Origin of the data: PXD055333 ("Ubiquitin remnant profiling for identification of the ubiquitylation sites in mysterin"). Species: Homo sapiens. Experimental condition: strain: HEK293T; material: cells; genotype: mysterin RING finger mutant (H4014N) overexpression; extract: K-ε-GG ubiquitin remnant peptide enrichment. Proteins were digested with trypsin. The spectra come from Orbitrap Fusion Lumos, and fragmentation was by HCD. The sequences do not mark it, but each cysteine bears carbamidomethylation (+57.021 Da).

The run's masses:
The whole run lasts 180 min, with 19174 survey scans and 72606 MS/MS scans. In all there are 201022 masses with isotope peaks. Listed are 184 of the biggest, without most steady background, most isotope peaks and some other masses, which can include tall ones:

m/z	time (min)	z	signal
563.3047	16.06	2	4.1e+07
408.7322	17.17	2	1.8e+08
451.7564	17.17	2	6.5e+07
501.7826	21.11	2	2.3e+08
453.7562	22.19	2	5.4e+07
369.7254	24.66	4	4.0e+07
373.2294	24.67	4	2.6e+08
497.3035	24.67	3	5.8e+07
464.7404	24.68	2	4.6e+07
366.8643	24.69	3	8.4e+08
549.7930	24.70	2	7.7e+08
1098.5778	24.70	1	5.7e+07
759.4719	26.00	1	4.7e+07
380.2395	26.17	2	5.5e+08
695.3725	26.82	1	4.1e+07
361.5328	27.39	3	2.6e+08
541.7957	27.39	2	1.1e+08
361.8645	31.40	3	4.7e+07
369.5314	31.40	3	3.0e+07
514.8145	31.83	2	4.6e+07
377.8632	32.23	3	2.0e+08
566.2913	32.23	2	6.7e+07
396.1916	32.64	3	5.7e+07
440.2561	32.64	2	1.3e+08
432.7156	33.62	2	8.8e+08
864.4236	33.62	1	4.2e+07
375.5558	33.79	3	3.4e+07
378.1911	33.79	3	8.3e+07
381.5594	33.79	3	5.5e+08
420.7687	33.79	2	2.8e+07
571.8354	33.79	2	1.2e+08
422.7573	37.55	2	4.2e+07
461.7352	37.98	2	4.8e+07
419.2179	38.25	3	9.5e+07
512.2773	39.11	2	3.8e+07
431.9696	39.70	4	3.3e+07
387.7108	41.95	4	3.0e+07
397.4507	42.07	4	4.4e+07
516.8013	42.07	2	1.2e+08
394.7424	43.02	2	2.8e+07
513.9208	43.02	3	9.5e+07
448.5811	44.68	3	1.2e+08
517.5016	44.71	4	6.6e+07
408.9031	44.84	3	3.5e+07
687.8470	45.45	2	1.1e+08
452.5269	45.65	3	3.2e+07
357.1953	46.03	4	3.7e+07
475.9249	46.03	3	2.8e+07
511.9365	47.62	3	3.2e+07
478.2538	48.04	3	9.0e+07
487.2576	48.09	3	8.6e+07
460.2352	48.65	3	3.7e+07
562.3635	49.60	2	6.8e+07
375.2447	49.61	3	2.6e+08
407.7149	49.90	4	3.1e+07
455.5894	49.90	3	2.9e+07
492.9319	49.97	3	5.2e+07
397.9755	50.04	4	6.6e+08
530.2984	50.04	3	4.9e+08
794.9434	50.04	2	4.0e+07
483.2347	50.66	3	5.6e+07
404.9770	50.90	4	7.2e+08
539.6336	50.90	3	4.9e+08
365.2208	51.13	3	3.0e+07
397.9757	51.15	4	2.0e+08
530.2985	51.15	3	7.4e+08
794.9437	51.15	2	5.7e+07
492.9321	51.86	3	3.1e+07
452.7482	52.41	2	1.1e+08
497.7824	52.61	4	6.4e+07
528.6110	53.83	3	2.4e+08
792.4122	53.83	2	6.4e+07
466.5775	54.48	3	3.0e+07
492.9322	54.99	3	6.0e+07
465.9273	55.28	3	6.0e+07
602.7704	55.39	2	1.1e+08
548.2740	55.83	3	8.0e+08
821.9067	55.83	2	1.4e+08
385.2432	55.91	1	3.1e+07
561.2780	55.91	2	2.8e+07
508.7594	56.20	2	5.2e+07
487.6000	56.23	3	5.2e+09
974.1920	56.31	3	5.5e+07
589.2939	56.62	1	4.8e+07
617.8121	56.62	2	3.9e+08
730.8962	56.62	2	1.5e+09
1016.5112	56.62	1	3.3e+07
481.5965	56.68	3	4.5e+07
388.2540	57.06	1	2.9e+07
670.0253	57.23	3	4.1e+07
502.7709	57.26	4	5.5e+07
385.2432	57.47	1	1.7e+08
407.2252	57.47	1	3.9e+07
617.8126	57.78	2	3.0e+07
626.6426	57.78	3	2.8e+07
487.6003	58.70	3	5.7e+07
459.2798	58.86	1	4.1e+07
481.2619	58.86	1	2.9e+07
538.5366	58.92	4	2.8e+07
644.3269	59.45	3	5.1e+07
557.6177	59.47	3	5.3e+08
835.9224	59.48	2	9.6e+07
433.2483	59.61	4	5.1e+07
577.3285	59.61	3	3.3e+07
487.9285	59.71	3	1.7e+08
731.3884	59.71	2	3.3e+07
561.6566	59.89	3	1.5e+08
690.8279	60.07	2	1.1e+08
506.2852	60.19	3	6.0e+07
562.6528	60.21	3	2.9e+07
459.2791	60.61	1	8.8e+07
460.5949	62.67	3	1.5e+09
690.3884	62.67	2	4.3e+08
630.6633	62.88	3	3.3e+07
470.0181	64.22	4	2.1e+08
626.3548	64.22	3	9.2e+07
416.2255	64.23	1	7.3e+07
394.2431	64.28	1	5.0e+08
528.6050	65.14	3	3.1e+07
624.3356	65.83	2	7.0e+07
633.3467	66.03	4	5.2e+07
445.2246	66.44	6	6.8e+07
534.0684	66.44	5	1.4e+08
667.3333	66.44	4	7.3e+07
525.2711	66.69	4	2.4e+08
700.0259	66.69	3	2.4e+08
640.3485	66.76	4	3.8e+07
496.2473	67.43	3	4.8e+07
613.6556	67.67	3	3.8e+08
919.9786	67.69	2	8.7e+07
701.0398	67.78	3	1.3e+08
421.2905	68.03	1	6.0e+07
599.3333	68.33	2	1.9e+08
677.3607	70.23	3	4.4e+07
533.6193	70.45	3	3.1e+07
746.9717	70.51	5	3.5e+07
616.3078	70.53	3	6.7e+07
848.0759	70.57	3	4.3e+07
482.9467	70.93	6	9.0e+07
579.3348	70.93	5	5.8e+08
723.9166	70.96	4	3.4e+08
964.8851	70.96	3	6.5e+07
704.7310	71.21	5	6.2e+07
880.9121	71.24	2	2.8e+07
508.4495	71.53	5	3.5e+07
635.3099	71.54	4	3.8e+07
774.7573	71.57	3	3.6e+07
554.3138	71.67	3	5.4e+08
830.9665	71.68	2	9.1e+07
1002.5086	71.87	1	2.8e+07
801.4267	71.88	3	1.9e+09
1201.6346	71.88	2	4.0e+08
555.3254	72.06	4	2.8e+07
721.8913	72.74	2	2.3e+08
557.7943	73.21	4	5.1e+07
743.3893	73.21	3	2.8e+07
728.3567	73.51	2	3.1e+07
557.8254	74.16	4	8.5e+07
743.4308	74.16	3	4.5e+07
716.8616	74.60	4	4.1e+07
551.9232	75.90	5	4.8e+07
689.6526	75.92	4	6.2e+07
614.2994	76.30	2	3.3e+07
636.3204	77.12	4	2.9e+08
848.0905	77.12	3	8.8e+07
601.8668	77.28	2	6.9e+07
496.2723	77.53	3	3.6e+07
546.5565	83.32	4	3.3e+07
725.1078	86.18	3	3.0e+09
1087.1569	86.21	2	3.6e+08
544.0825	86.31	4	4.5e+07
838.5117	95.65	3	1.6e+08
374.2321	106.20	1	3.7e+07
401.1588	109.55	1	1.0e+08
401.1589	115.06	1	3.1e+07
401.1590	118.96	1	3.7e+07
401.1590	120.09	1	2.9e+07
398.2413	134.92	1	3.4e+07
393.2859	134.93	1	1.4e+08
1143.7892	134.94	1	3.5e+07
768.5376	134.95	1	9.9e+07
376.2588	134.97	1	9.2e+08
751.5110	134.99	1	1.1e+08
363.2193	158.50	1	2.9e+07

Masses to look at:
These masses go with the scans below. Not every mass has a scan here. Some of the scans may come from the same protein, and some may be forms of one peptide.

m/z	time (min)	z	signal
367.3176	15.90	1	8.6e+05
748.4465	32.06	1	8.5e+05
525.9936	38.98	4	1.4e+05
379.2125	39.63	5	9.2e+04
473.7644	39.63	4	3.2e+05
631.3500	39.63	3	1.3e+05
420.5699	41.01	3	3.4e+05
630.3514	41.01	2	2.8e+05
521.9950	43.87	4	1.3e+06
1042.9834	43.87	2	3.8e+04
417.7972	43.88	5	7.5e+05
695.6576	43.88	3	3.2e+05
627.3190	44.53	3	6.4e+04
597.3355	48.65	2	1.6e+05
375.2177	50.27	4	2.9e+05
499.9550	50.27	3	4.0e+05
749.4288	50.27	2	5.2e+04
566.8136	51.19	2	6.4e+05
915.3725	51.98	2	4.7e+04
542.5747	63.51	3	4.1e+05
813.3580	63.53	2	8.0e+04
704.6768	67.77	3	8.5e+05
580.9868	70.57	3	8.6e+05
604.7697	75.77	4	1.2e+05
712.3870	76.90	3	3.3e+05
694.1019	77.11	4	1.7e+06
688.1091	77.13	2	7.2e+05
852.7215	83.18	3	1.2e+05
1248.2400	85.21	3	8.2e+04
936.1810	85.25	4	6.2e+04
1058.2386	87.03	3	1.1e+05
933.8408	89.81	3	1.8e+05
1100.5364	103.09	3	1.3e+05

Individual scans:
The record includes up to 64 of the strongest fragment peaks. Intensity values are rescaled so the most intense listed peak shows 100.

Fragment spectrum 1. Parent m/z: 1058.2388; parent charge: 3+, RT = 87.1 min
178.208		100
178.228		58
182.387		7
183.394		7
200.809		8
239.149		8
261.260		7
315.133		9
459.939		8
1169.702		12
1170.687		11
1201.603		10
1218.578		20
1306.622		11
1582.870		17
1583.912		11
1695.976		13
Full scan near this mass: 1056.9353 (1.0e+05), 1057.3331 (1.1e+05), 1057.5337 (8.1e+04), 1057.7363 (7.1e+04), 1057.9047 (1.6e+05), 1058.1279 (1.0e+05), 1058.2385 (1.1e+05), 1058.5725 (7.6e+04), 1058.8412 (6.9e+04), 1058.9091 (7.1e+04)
Peptide call: IGQGASGTVFTATDVALGQEVAIK[GG]QINLQK as its M+1 isotope [0.50] / IGQGASGTVFTATDVALGQEVAIKQINLQK[GG] as its M+1 isotope [0.10]
Same sequence; the site is what is uncertain.
Peak identities (top candidate): 1582.87 (y13), 1695.98 (y14), 1169.70 (y9), 1306.62 (b14)

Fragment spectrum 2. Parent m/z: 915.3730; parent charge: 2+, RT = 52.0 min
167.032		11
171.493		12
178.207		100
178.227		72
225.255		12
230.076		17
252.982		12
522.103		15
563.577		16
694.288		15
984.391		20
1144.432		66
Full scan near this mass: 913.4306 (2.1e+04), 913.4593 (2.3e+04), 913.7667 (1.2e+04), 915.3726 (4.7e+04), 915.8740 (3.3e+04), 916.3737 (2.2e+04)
Peptide call: NDDVK[GG]CFCCDGGLR [0.60]
Peak identities: 1144.43 (y9), 984.39 (y8), 230.08 (b2)

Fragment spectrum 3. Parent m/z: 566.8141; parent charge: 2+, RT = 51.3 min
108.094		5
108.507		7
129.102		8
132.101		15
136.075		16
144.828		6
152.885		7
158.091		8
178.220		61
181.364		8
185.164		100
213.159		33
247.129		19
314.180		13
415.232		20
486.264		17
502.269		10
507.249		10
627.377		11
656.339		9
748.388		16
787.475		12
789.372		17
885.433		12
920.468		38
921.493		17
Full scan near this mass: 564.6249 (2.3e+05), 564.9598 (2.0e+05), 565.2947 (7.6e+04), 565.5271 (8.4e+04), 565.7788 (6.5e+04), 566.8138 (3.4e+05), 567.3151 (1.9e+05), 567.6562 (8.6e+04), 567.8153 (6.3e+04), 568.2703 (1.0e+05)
Peptide call: VLTAK[GG]ASTDL [0.99]
Peak identities: 185.16 (a2), 920.47 (y8), 213.16 (b2), 415.23 (int(TAK[GG])), 247.13 (y2), 486.26 (int(TAK[GG]A)), 748.39 (y6), 132.10 (y1), 314.18 (int(AK[GG])), 627.38 (b5)

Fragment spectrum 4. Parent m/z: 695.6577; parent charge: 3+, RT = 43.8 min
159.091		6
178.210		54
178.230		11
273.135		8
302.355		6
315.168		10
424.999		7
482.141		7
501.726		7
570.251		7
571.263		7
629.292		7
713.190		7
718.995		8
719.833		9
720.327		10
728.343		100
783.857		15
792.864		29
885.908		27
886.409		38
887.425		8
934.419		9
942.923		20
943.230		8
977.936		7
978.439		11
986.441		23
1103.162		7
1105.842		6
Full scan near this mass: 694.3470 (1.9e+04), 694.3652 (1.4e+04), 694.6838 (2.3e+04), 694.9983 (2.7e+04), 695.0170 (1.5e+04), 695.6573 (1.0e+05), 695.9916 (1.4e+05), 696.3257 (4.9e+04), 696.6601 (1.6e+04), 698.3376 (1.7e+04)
Peptide call: LSNWEPK[GG]DDAMSEHRR [0.90]
Peak identities: 728.34 (y11^2+), 886.41 (y13^2+ isotope), 792.86 (y12^2+), 885.91 (y13^2+), 986.44 (y15^2+), 942.92 (y14^2+), 783.86 (y12-H2O^2+), 978.44 (y15-NH3^2+ isotope), 315.17 (b3), 934.42 (y14-NH3^2+), 719.83 (y11-NH3^2+), 977.94 (y15-NH3^2+), 570.25 (int(PK[GG]DD)), 159.09 (immonium W)

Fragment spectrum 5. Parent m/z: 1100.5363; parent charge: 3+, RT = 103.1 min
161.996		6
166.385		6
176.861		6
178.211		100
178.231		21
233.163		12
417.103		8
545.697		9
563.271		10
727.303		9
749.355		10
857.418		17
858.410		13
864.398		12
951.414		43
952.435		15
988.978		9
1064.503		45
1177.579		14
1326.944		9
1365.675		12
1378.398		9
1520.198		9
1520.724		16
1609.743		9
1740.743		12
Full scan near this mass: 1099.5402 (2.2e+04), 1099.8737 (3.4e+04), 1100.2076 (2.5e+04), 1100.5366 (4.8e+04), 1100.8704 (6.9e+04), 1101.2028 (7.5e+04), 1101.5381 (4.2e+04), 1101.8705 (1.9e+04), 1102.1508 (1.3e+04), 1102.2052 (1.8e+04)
Peptide call: LFPGPSYQNIK[GG]SIMEDSTILSDWTNSNK [0.90]
Peak identities: 1064.50 (y9), 951.41 (y8), 1177.58 (y10), 233.16 (a2), 864.40 (y7), 1365.68 (y12), 1740.74 (y15), 563.27 (y5), 749.36 (y6), 1609.74 (y14), 1520.20 (b26^2+)

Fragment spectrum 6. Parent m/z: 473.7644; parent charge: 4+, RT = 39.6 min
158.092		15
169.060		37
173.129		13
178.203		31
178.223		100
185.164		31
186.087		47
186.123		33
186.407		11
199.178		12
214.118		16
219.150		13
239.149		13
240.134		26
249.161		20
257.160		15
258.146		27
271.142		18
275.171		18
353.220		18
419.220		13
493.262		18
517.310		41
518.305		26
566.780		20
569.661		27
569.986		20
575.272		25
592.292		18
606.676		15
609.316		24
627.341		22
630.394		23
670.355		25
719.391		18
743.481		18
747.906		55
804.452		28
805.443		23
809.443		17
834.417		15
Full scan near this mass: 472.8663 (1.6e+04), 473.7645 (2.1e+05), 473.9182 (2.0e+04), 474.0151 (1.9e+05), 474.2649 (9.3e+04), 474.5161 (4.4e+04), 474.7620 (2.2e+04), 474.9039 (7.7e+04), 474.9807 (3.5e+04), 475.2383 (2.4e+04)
Peptide call: ANVINKQEHDIIK[GG]QK [0.99]
Peak identities: 747.91 (y11^2+), 186.09 (b2), 517.31 (y3), 169.06 (b2-NH3), 804.45 (y12^2+), 258.15 (y2-NH3), 569.66 (y13^3+), 630.39 (y4), 566.78 (b10-NH3^2+), 275.17 (y2), 743.48 (y5), 809.44 (b13^2+), 158.09 (a2), 257.16 (a3)

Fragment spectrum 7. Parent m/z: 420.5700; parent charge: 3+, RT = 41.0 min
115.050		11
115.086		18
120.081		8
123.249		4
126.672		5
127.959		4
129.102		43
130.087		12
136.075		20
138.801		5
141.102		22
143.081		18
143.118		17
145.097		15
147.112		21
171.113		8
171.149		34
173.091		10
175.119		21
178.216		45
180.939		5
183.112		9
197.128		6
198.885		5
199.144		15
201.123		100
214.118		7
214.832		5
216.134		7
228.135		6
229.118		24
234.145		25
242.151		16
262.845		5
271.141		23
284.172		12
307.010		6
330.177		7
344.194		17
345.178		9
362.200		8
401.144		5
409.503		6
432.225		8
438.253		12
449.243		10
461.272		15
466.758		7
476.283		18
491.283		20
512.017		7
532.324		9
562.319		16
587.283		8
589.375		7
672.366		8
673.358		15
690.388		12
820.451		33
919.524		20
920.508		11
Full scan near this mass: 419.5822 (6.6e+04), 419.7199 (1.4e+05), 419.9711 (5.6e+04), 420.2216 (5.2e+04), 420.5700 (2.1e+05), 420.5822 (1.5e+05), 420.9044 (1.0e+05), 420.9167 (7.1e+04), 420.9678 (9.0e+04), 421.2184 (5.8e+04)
Peptide call: DLVK[GG]QTVQSK [0.99]
Peak identities: 201.12 (a2), 129.10 (y1-H2O), 234.15 (y2), 229.12 (b2), 147.11 (y1), 344.19 (y3-H2O), 562.32 (y5), 673.36 (y6-NH3), 461.27 (y4), 690.39 (y6), 130.09 (y1-NH3), 173.09 (y3-NH3^2+), 345.18 (y3-NH3), 672.37 (y6-H2O), 362.20 (y3), 466.76 (y7^2+), 216.13 (y2-H2O)

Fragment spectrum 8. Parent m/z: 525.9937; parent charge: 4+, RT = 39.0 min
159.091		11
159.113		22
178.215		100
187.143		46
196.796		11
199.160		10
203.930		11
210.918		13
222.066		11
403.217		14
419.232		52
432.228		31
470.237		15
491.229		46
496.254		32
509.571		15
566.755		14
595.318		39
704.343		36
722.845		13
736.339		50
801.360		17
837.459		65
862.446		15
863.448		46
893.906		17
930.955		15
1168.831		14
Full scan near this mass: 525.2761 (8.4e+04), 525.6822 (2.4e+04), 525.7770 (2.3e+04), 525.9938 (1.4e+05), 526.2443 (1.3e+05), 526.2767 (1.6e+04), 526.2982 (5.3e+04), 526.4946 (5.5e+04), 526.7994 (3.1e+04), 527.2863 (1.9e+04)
Peptide call: LSNWEPK[GG]DDAM[Oxidation]SEHRR [0.60]
Peak identities: 736.34 (y11^2+), 491.23 (y11^3+), 704.34 (y11-CH4SO^2+), 893.91 (y13^2+), 566.76 (y9^2+), 159.09 (immonium W)

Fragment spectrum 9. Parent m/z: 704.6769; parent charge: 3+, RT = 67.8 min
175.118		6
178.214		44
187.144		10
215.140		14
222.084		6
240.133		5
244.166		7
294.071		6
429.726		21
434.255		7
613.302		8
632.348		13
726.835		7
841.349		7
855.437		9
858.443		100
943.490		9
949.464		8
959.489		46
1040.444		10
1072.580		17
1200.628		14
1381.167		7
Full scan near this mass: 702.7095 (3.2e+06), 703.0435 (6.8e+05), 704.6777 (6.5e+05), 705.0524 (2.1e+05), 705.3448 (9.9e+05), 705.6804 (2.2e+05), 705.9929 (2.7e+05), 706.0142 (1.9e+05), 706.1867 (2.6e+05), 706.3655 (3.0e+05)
Peptide call: LTDFGFCAQITPEQSK[GG]R [0.99]
Peak identities: 858.44 (y6), 959.49 (y7), 429.73 (y6^2+), 1072.58 (y8), 1200.63 (y9), 215.14 (b2), 632.35 (y4), 187.14 (a2), 1040.44 (b9), 949.46 (y15^2+), 841.35 (b7), 175.12 (y1)

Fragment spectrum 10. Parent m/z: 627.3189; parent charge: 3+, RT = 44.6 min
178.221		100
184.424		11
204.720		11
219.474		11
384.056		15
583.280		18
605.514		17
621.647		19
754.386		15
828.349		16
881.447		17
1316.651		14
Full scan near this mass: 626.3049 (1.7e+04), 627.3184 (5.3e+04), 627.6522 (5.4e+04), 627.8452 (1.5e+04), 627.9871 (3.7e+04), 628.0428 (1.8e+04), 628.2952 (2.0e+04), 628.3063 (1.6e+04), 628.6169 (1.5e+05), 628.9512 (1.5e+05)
Peptide call: RVDPDVAQHWAK[GG]SEK [0.55]
Peak identities: 621.65 (prec-NH3^3+), 583.28 (b5), 881.45 (b8)

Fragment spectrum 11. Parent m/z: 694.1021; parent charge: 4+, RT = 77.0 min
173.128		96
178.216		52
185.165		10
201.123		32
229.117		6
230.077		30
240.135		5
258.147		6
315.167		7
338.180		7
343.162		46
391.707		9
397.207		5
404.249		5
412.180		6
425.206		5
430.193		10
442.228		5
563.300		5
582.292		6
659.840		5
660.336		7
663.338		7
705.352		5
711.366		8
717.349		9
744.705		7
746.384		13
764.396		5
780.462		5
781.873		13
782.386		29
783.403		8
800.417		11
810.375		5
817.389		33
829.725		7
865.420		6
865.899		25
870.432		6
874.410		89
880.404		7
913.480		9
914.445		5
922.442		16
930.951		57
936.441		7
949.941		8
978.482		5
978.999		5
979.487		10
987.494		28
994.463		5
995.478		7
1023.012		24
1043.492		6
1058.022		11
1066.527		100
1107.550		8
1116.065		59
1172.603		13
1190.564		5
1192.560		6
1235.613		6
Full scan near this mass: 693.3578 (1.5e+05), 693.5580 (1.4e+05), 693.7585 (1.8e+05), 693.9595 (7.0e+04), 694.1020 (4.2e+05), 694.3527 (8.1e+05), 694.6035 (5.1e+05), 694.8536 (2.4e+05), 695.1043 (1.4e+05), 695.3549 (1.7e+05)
Peptide call: TVNDIVSALLNAEDEK[GG]REEEKEK [0.75] / TVNDIVSALLNAEDEKREEEK[GG]EK [0.20]
Same sequence; the site is what is uncertain.
Peak identities (top candidate): 1066.53 (y17^2+), 173.13 (a2), 874.41 (y13^2+), 1116.07 (y18^2+), 930.95 (y14^2+), 343.16 (int(NDI)), 817.39 (y12^2+), 201.12 (b2), 230.08 (int(ND)), 987.49 (y15^2+), 865.90 (y13-NH3^2+), 1023.01 (y16^2+), 922.44 (y14-NH3^2+), 1172.60 (y19^2+), 781.87 (y11^2+), 1058.02 (y17-NH3^2+), 800.42 (b8), 430.19 (b4), 717.35 (y10^2+), 1107.55 (y18-NH3^2+), 660.34 (y9^2+ isotope), 315.17 (b3), 229.12 (int(DI)), 258.15 (y2-H2O), 412.18 (b4-H2O), 978.48 (y15-H2O^2+), 397.21 (y8^3+), 404.25 (y3), 659.84 (y9^2+), 442.23 (int(VNDI))

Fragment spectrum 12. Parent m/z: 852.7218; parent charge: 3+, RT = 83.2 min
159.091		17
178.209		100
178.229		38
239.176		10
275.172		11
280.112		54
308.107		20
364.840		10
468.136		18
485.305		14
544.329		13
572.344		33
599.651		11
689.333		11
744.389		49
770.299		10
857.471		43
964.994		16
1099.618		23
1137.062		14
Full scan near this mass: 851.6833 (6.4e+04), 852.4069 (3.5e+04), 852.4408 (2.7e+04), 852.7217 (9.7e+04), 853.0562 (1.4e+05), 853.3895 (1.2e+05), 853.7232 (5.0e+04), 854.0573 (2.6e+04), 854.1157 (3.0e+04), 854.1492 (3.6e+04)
Peptide call: CFCCGLMLDNWK[GG]LGDSPIQK [0.90]
Peak identities: 280.11 (a2), 744.39 (y7), 857.47 (y8), 572.34 (y5), 1099.62 (y9), 308.11 (b2), 468.14 (b3), 159.09 (immonium W), 964.99 (y16^2+), 485.31 (y4), 275.17 (y2)

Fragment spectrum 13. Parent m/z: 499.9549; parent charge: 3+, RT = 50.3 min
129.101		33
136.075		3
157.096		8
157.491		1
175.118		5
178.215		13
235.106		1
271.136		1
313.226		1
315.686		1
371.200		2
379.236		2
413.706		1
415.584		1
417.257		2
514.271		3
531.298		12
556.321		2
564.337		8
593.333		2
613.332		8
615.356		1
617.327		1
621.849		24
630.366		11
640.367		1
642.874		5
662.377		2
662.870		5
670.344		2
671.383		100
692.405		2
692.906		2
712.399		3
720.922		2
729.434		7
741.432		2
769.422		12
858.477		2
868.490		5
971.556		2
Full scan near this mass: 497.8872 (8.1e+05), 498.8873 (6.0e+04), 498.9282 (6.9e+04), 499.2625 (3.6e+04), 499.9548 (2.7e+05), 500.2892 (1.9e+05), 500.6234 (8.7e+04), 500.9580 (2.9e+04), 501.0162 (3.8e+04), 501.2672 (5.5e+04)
Peptide call: GVVDRLEVVNK[GG]R [0.99]
Peak identities: 671.38 (y10^2+), 129.10 (a2), 621.85 (y9^2+), 531.30 (y3), 769.42 (b7), 630.37 (y4), 564.34 (y8^2+), 613.33 (y4-NH3), 157.10 (b2), 729.43 (y5), 868.49 (b8), 662.87 (y10-NH3^2+), 175.12 (y1), 514.27 (y3-NH3), 712.40 (y5-NH3), 371.20 (int(VDR)), 417.26 (y2), 720.92 (y11^2+), 971.56 (y7), 858.48 (y6), 662.38 (b11^2+), 640.37 (b6), 315.69 (y4^2+)

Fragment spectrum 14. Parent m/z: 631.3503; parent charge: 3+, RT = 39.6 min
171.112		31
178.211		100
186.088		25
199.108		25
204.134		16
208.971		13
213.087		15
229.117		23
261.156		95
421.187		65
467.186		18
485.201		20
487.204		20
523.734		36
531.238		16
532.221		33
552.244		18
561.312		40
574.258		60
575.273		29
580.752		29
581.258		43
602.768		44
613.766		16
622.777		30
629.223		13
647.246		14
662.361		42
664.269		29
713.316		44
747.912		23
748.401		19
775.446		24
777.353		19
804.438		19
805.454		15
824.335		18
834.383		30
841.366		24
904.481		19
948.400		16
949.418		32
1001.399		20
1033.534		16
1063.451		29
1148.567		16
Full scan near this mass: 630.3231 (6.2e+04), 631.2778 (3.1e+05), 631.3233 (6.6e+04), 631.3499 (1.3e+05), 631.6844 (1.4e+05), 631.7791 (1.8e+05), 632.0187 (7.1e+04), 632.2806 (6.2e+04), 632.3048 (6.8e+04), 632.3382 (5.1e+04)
The same neutral mass as scan 6, in a different charge state and at about the same time. A modification may sit on another residue here, which would move the fragments between the two sites. Recurring here: scan 6's b2, y11^2+ and y12^2+.
Peptide call: ANVINKQEHDIIKQK[GG] [0.75] / ANVINKQEHDIIK[GG]QK [0.10]
Same sequence; the site is what is uncertain.
Peak identities (top candidate): 261.16 (y1), 186.09 (b2), 747.91 (y11^2+), 804.44 (y12^2+)

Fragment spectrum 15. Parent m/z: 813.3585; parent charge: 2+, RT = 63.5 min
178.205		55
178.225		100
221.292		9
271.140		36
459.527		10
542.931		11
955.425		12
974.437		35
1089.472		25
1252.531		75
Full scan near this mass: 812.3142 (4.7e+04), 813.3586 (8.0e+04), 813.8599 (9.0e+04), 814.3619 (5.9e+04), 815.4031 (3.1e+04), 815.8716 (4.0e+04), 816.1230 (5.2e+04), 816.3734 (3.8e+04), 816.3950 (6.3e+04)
Peptide call: MK[GG]YDFSCELYR [0.90]
Peak identities: 1252.53 (y9), 974.44 (y7), 1089.47 (y8)

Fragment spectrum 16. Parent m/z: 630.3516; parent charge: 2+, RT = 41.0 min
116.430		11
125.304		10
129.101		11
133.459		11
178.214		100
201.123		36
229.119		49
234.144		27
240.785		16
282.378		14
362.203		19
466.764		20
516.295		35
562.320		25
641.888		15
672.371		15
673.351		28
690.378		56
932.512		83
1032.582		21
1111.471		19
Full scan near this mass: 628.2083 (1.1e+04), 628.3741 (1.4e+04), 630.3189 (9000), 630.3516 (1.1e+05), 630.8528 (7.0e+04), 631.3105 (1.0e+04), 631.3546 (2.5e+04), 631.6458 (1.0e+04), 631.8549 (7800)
Same neutral mass as scan 7, at another charge and at about the same time. Recurring here: scan 7's b2, y2, y3, y5, y6 and y7^2+.
Peptide call: DLVK[GG]QTVQSK [0.99]
Peak identities: 932.51 (y7), 690.38 (y6), 229.12 (b2), 201.12 (a2), 516.30 (y8^2+), 673.35 (y6-NH3), 234.14 (y2), 562.32 (y5), 466.76 (y7^2+), 362.20 (y3), 672.37 (y6-H2O), 129.10 (y1-H2O)

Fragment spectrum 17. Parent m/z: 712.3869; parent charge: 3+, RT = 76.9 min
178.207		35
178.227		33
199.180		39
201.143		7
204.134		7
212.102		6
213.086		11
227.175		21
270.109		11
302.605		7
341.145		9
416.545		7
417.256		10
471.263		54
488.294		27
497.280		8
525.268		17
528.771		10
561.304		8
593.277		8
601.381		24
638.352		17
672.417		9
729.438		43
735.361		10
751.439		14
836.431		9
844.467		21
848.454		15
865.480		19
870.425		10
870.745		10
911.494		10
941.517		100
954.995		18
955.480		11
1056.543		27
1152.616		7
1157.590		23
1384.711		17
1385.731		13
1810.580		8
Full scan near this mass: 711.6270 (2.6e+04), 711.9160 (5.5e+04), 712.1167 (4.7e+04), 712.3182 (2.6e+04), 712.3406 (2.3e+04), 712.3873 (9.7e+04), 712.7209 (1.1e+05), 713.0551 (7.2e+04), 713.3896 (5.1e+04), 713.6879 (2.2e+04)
Peptide call: LLGPDAAINLTDPDGALAK[GG]R [0.99]
Peak identities: 941.52 (y8), 471.26 (y8^2+), 729.44 (y6), 199.18 (a2), 1056.54 (y9), 488.29 (y3), 601.38 (y4), 1157.59 (y10), 227.18 (b2), 844.47 (y7), 865.48 (b9), 955.00 (y18^2+), 1384.71 (y12), 638.35 (b7), 525.27 (int(PDGALA)), 848.45 (b9-NH3), 751.44 (b8), 213.09 (int(PD)), 270.11 (int(GPD)), 417.26 (y2), 528.77 (y9^2+), 341.15 (int(GPDA)), 672.42 (y5)

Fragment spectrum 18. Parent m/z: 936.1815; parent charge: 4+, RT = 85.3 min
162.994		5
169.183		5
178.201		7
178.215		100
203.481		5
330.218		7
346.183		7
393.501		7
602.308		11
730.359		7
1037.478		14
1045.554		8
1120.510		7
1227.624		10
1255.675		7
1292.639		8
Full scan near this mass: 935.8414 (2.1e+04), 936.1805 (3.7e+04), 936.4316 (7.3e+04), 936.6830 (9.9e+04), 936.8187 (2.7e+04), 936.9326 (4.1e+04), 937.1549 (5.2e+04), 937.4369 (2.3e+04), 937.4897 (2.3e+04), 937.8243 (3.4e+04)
Peptide call: VSGQPQSVTASSDK[GG]AFEDWLNDDLGSYQGAQGNR [0.60]
Peak identities: 1037.48 (y10), 602.31 (y6), 730.36 (y7), 346.18 (y3)

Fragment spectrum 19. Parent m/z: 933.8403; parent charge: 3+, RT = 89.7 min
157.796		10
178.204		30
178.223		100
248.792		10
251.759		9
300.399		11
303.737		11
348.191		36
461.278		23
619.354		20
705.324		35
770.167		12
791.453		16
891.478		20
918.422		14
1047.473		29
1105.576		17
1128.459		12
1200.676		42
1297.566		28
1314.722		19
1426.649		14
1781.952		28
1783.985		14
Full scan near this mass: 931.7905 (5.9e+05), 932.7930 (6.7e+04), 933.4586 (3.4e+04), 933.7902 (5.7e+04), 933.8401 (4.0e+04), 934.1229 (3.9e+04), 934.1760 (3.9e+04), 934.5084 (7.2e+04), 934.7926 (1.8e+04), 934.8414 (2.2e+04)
Peptide call: ALYLIATNGTPELQNPEK[GG]LSPIFR [0.90]
Peak identities: 1200.68 (y9), 348.19 (b3), 1781.95 (y14), 461.28 (b4), 891.48 (y14^2+), 619.35 (y5), 1314.72 (y10)

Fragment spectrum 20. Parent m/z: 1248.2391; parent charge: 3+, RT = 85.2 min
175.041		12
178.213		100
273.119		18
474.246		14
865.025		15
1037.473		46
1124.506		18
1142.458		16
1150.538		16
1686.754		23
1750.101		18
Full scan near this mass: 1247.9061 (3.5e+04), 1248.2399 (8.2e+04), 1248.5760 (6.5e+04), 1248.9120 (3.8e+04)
Peptide call: VSGQPQSVTASSDK[GG]AFEDWLNDDLGSYQGAQGNR as its M+1 isotope [0.60]
Peak identities: 1037.47 (y10), 273.12 (int(SGQ)), 1150.54 (y11), 474.25 (y4)

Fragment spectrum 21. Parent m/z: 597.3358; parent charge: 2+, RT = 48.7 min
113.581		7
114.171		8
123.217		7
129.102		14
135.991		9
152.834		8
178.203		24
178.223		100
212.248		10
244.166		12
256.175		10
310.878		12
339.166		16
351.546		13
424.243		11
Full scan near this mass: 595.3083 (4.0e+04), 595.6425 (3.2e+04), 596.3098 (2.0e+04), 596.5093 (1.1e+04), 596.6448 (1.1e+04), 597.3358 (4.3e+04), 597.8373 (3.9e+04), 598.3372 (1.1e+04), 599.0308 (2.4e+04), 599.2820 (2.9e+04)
Peptide call: [Gln->pyro-Glu]-QINLQK[GG]QPK [0.90]
Peak identities: 339.17 (b3), 129.10 (y1-H2O), 244.17 (y2)

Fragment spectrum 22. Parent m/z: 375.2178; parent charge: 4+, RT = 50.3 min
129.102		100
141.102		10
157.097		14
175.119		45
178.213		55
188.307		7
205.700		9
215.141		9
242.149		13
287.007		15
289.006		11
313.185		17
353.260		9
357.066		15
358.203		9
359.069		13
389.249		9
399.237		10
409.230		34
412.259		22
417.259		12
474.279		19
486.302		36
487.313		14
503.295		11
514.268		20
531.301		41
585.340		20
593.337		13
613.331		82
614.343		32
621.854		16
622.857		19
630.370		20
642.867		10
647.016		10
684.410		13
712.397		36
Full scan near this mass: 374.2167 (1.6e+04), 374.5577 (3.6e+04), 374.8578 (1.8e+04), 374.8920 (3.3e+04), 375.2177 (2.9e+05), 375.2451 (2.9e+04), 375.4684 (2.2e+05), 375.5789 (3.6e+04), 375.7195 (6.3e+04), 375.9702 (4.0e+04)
Same neutral mass as scan 13, at another charge and at about the same time. Shared peaks include that scan's b2, y1, y2, y3, y4 and y9^2+.
Peptide call: GVVDRLEVVNK[GG]R [0.99]
Peak identities: 129.10 (a2), 175.12 (y1), 531.30 (y3), 514.27 (y3-NH3), 630.37 (y4), 313.19 (int(VVN)), 621.85 (y9^2+), 157.10 (b2), 417.26 (y2), 399.24 (int(RLE))

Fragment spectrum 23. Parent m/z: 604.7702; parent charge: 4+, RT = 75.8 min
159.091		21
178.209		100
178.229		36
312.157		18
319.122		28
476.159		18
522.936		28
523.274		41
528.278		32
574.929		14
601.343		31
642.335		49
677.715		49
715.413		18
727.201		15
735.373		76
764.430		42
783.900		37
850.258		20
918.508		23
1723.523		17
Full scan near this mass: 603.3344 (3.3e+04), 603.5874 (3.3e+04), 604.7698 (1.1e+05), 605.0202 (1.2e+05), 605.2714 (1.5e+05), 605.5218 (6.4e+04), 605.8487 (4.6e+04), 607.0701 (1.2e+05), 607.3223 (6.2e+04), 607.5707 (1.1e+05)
Peptide call: CWESGDDPWVEHAK[GG]WFPR [0.90]
Peak identities: 735.37 (y10^2+), 642.34 (y9^2+), 523.27 (y11^3+ isotope), 783.90 (y11^2+), 528.28 (y7^2+), 319.12 (a2), 522.94 (y11^3+), 159.09 (immonium W), 850.26 (b7), 476.16 (b3)

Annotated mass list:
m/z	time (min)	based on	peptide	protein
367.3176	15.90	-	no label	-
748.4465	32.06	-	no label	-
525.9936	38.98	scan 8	LSNWEPK[GG]DDAM[Oxidation]SEHRR (uncertain)	BIRC2, if the peptide is right
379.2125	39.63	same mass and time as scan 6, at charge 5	ANVINKQEHDIIK[GG]QK	BIRC2
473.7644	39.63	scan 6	ANVINKQEHDIIK[GG]QK	BIRC2
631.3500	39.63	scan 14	ANVINKQEHDIIKQK[GG] (site uncertain)	BIRC2
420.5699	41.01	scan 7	DLVK[GG]QTVQSK	BIRC2
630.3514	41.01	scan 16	DLVK[GG]QTVQSK	BIRC2
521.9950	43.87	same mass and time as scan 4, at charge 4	LSNWEPK[GG]DDAMSEHRR	BIRC2
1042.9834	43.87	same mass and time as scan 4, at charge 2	LSNWEPK[GG]DDAMSEHRR	BIRC2
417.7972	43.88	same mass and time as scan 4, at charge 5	LSNWEPK[GG]DDAMSEHRR	BIRC2
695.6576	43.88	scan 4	LSNWEPK[GG]DDAMSEHRR	BIRC2
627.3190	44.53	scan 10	RVDPDVAQHWAK[GG]SEK (uncertain)	NKIRAS2, if the peptide is right
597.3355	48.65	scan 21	[Gln->pyro-Glu]-QINLQK[GG]QPK	PAK2
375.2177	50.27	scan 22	GVVDRLEVVNK[GG]R	AFG3L2
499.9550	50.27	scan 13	GVVDRLEVVNK[GG]R	AFG3L2
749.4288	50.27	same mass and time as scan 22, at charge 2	GVVDRLEVVNK[GG]R	AFG3L2
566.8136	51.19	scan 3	VLTAK[GG]ASTDL	LPP
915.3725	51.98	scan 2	NDDVK[GG]CFCCDGGLR (uncertain)	BIRC2, if the peptide is right
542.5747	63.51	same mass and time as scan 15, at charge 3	MK[GG]YDFSCELYR	BIRC2
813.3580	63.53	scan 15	MK[GG]YDFSCELYR	BIRC2
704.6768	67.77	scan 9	LTDFGFCAQITPEQSK[GG]R	PAK2 (or a close relative)
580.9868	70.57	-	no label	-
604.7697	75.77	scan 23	CWESGDDPWVEHAK[GG]WFPR	BIRC2
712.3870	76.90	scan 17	LLGPDAAINLTDPDGALAK[GG]R	DCTN2
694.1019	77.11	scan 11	TVNDIVSALLNAEDEK[GG]REEEKEK (site uncertain)	BIRC2
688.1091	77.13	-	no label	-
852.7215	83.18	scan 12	CFCCGLMLDNWK[GG]LGDSPIQK	BIRC2
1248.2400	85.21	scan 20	VSGQPQSVTASSDK[GG]AFEDWLNDDLGSYQGAQGNR as its M+1 isotope (uncertain)	ARFGAP1, if the peptide is right
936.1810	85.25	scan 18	VSGQPQSVTASSDK[GG]AFEDWLNDDLGSYQGAQGNR (uncertain)	ARFGAP1, if the peptide is right
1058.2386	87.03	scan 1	IGQGASGTVFTATDVALGQEVAIK[GG]QINLQK as its M+1 isotope (only a guess)	PAK2, if the peptide is right
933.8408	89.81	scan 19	ALYLIATNGTPELQNPEK[GG]LSPIFR	PAK2
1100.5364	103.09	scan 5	LFPGPSYQNIK[GG]SIMEDSTILSDWTNSNK	BIRC2

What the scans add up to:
- Scans 4, 5, 6, 7, 11, 12, 14, 15, 16 and 23: 8 peptides of Baculoviral IAP repeat-containing protein 2 (BIRC2, Q13490). These scans cover residues 9-36, 39-49, 83-102, 227-242, 315-332, 407-416, 426-448 and 485-499 of its 618 residues. Scans 2 and 8 may belong here too.
- Scans 9, 19 and 21: 3 peptides of Serine/threonine-protein kinase PAK 2 (PAK2, Q13177). These scans cover residues 279-287, 384-400 and 451-474 of its 524 residues. 1 of the peptides could also come from a close relative. Scan 1 may belong here too.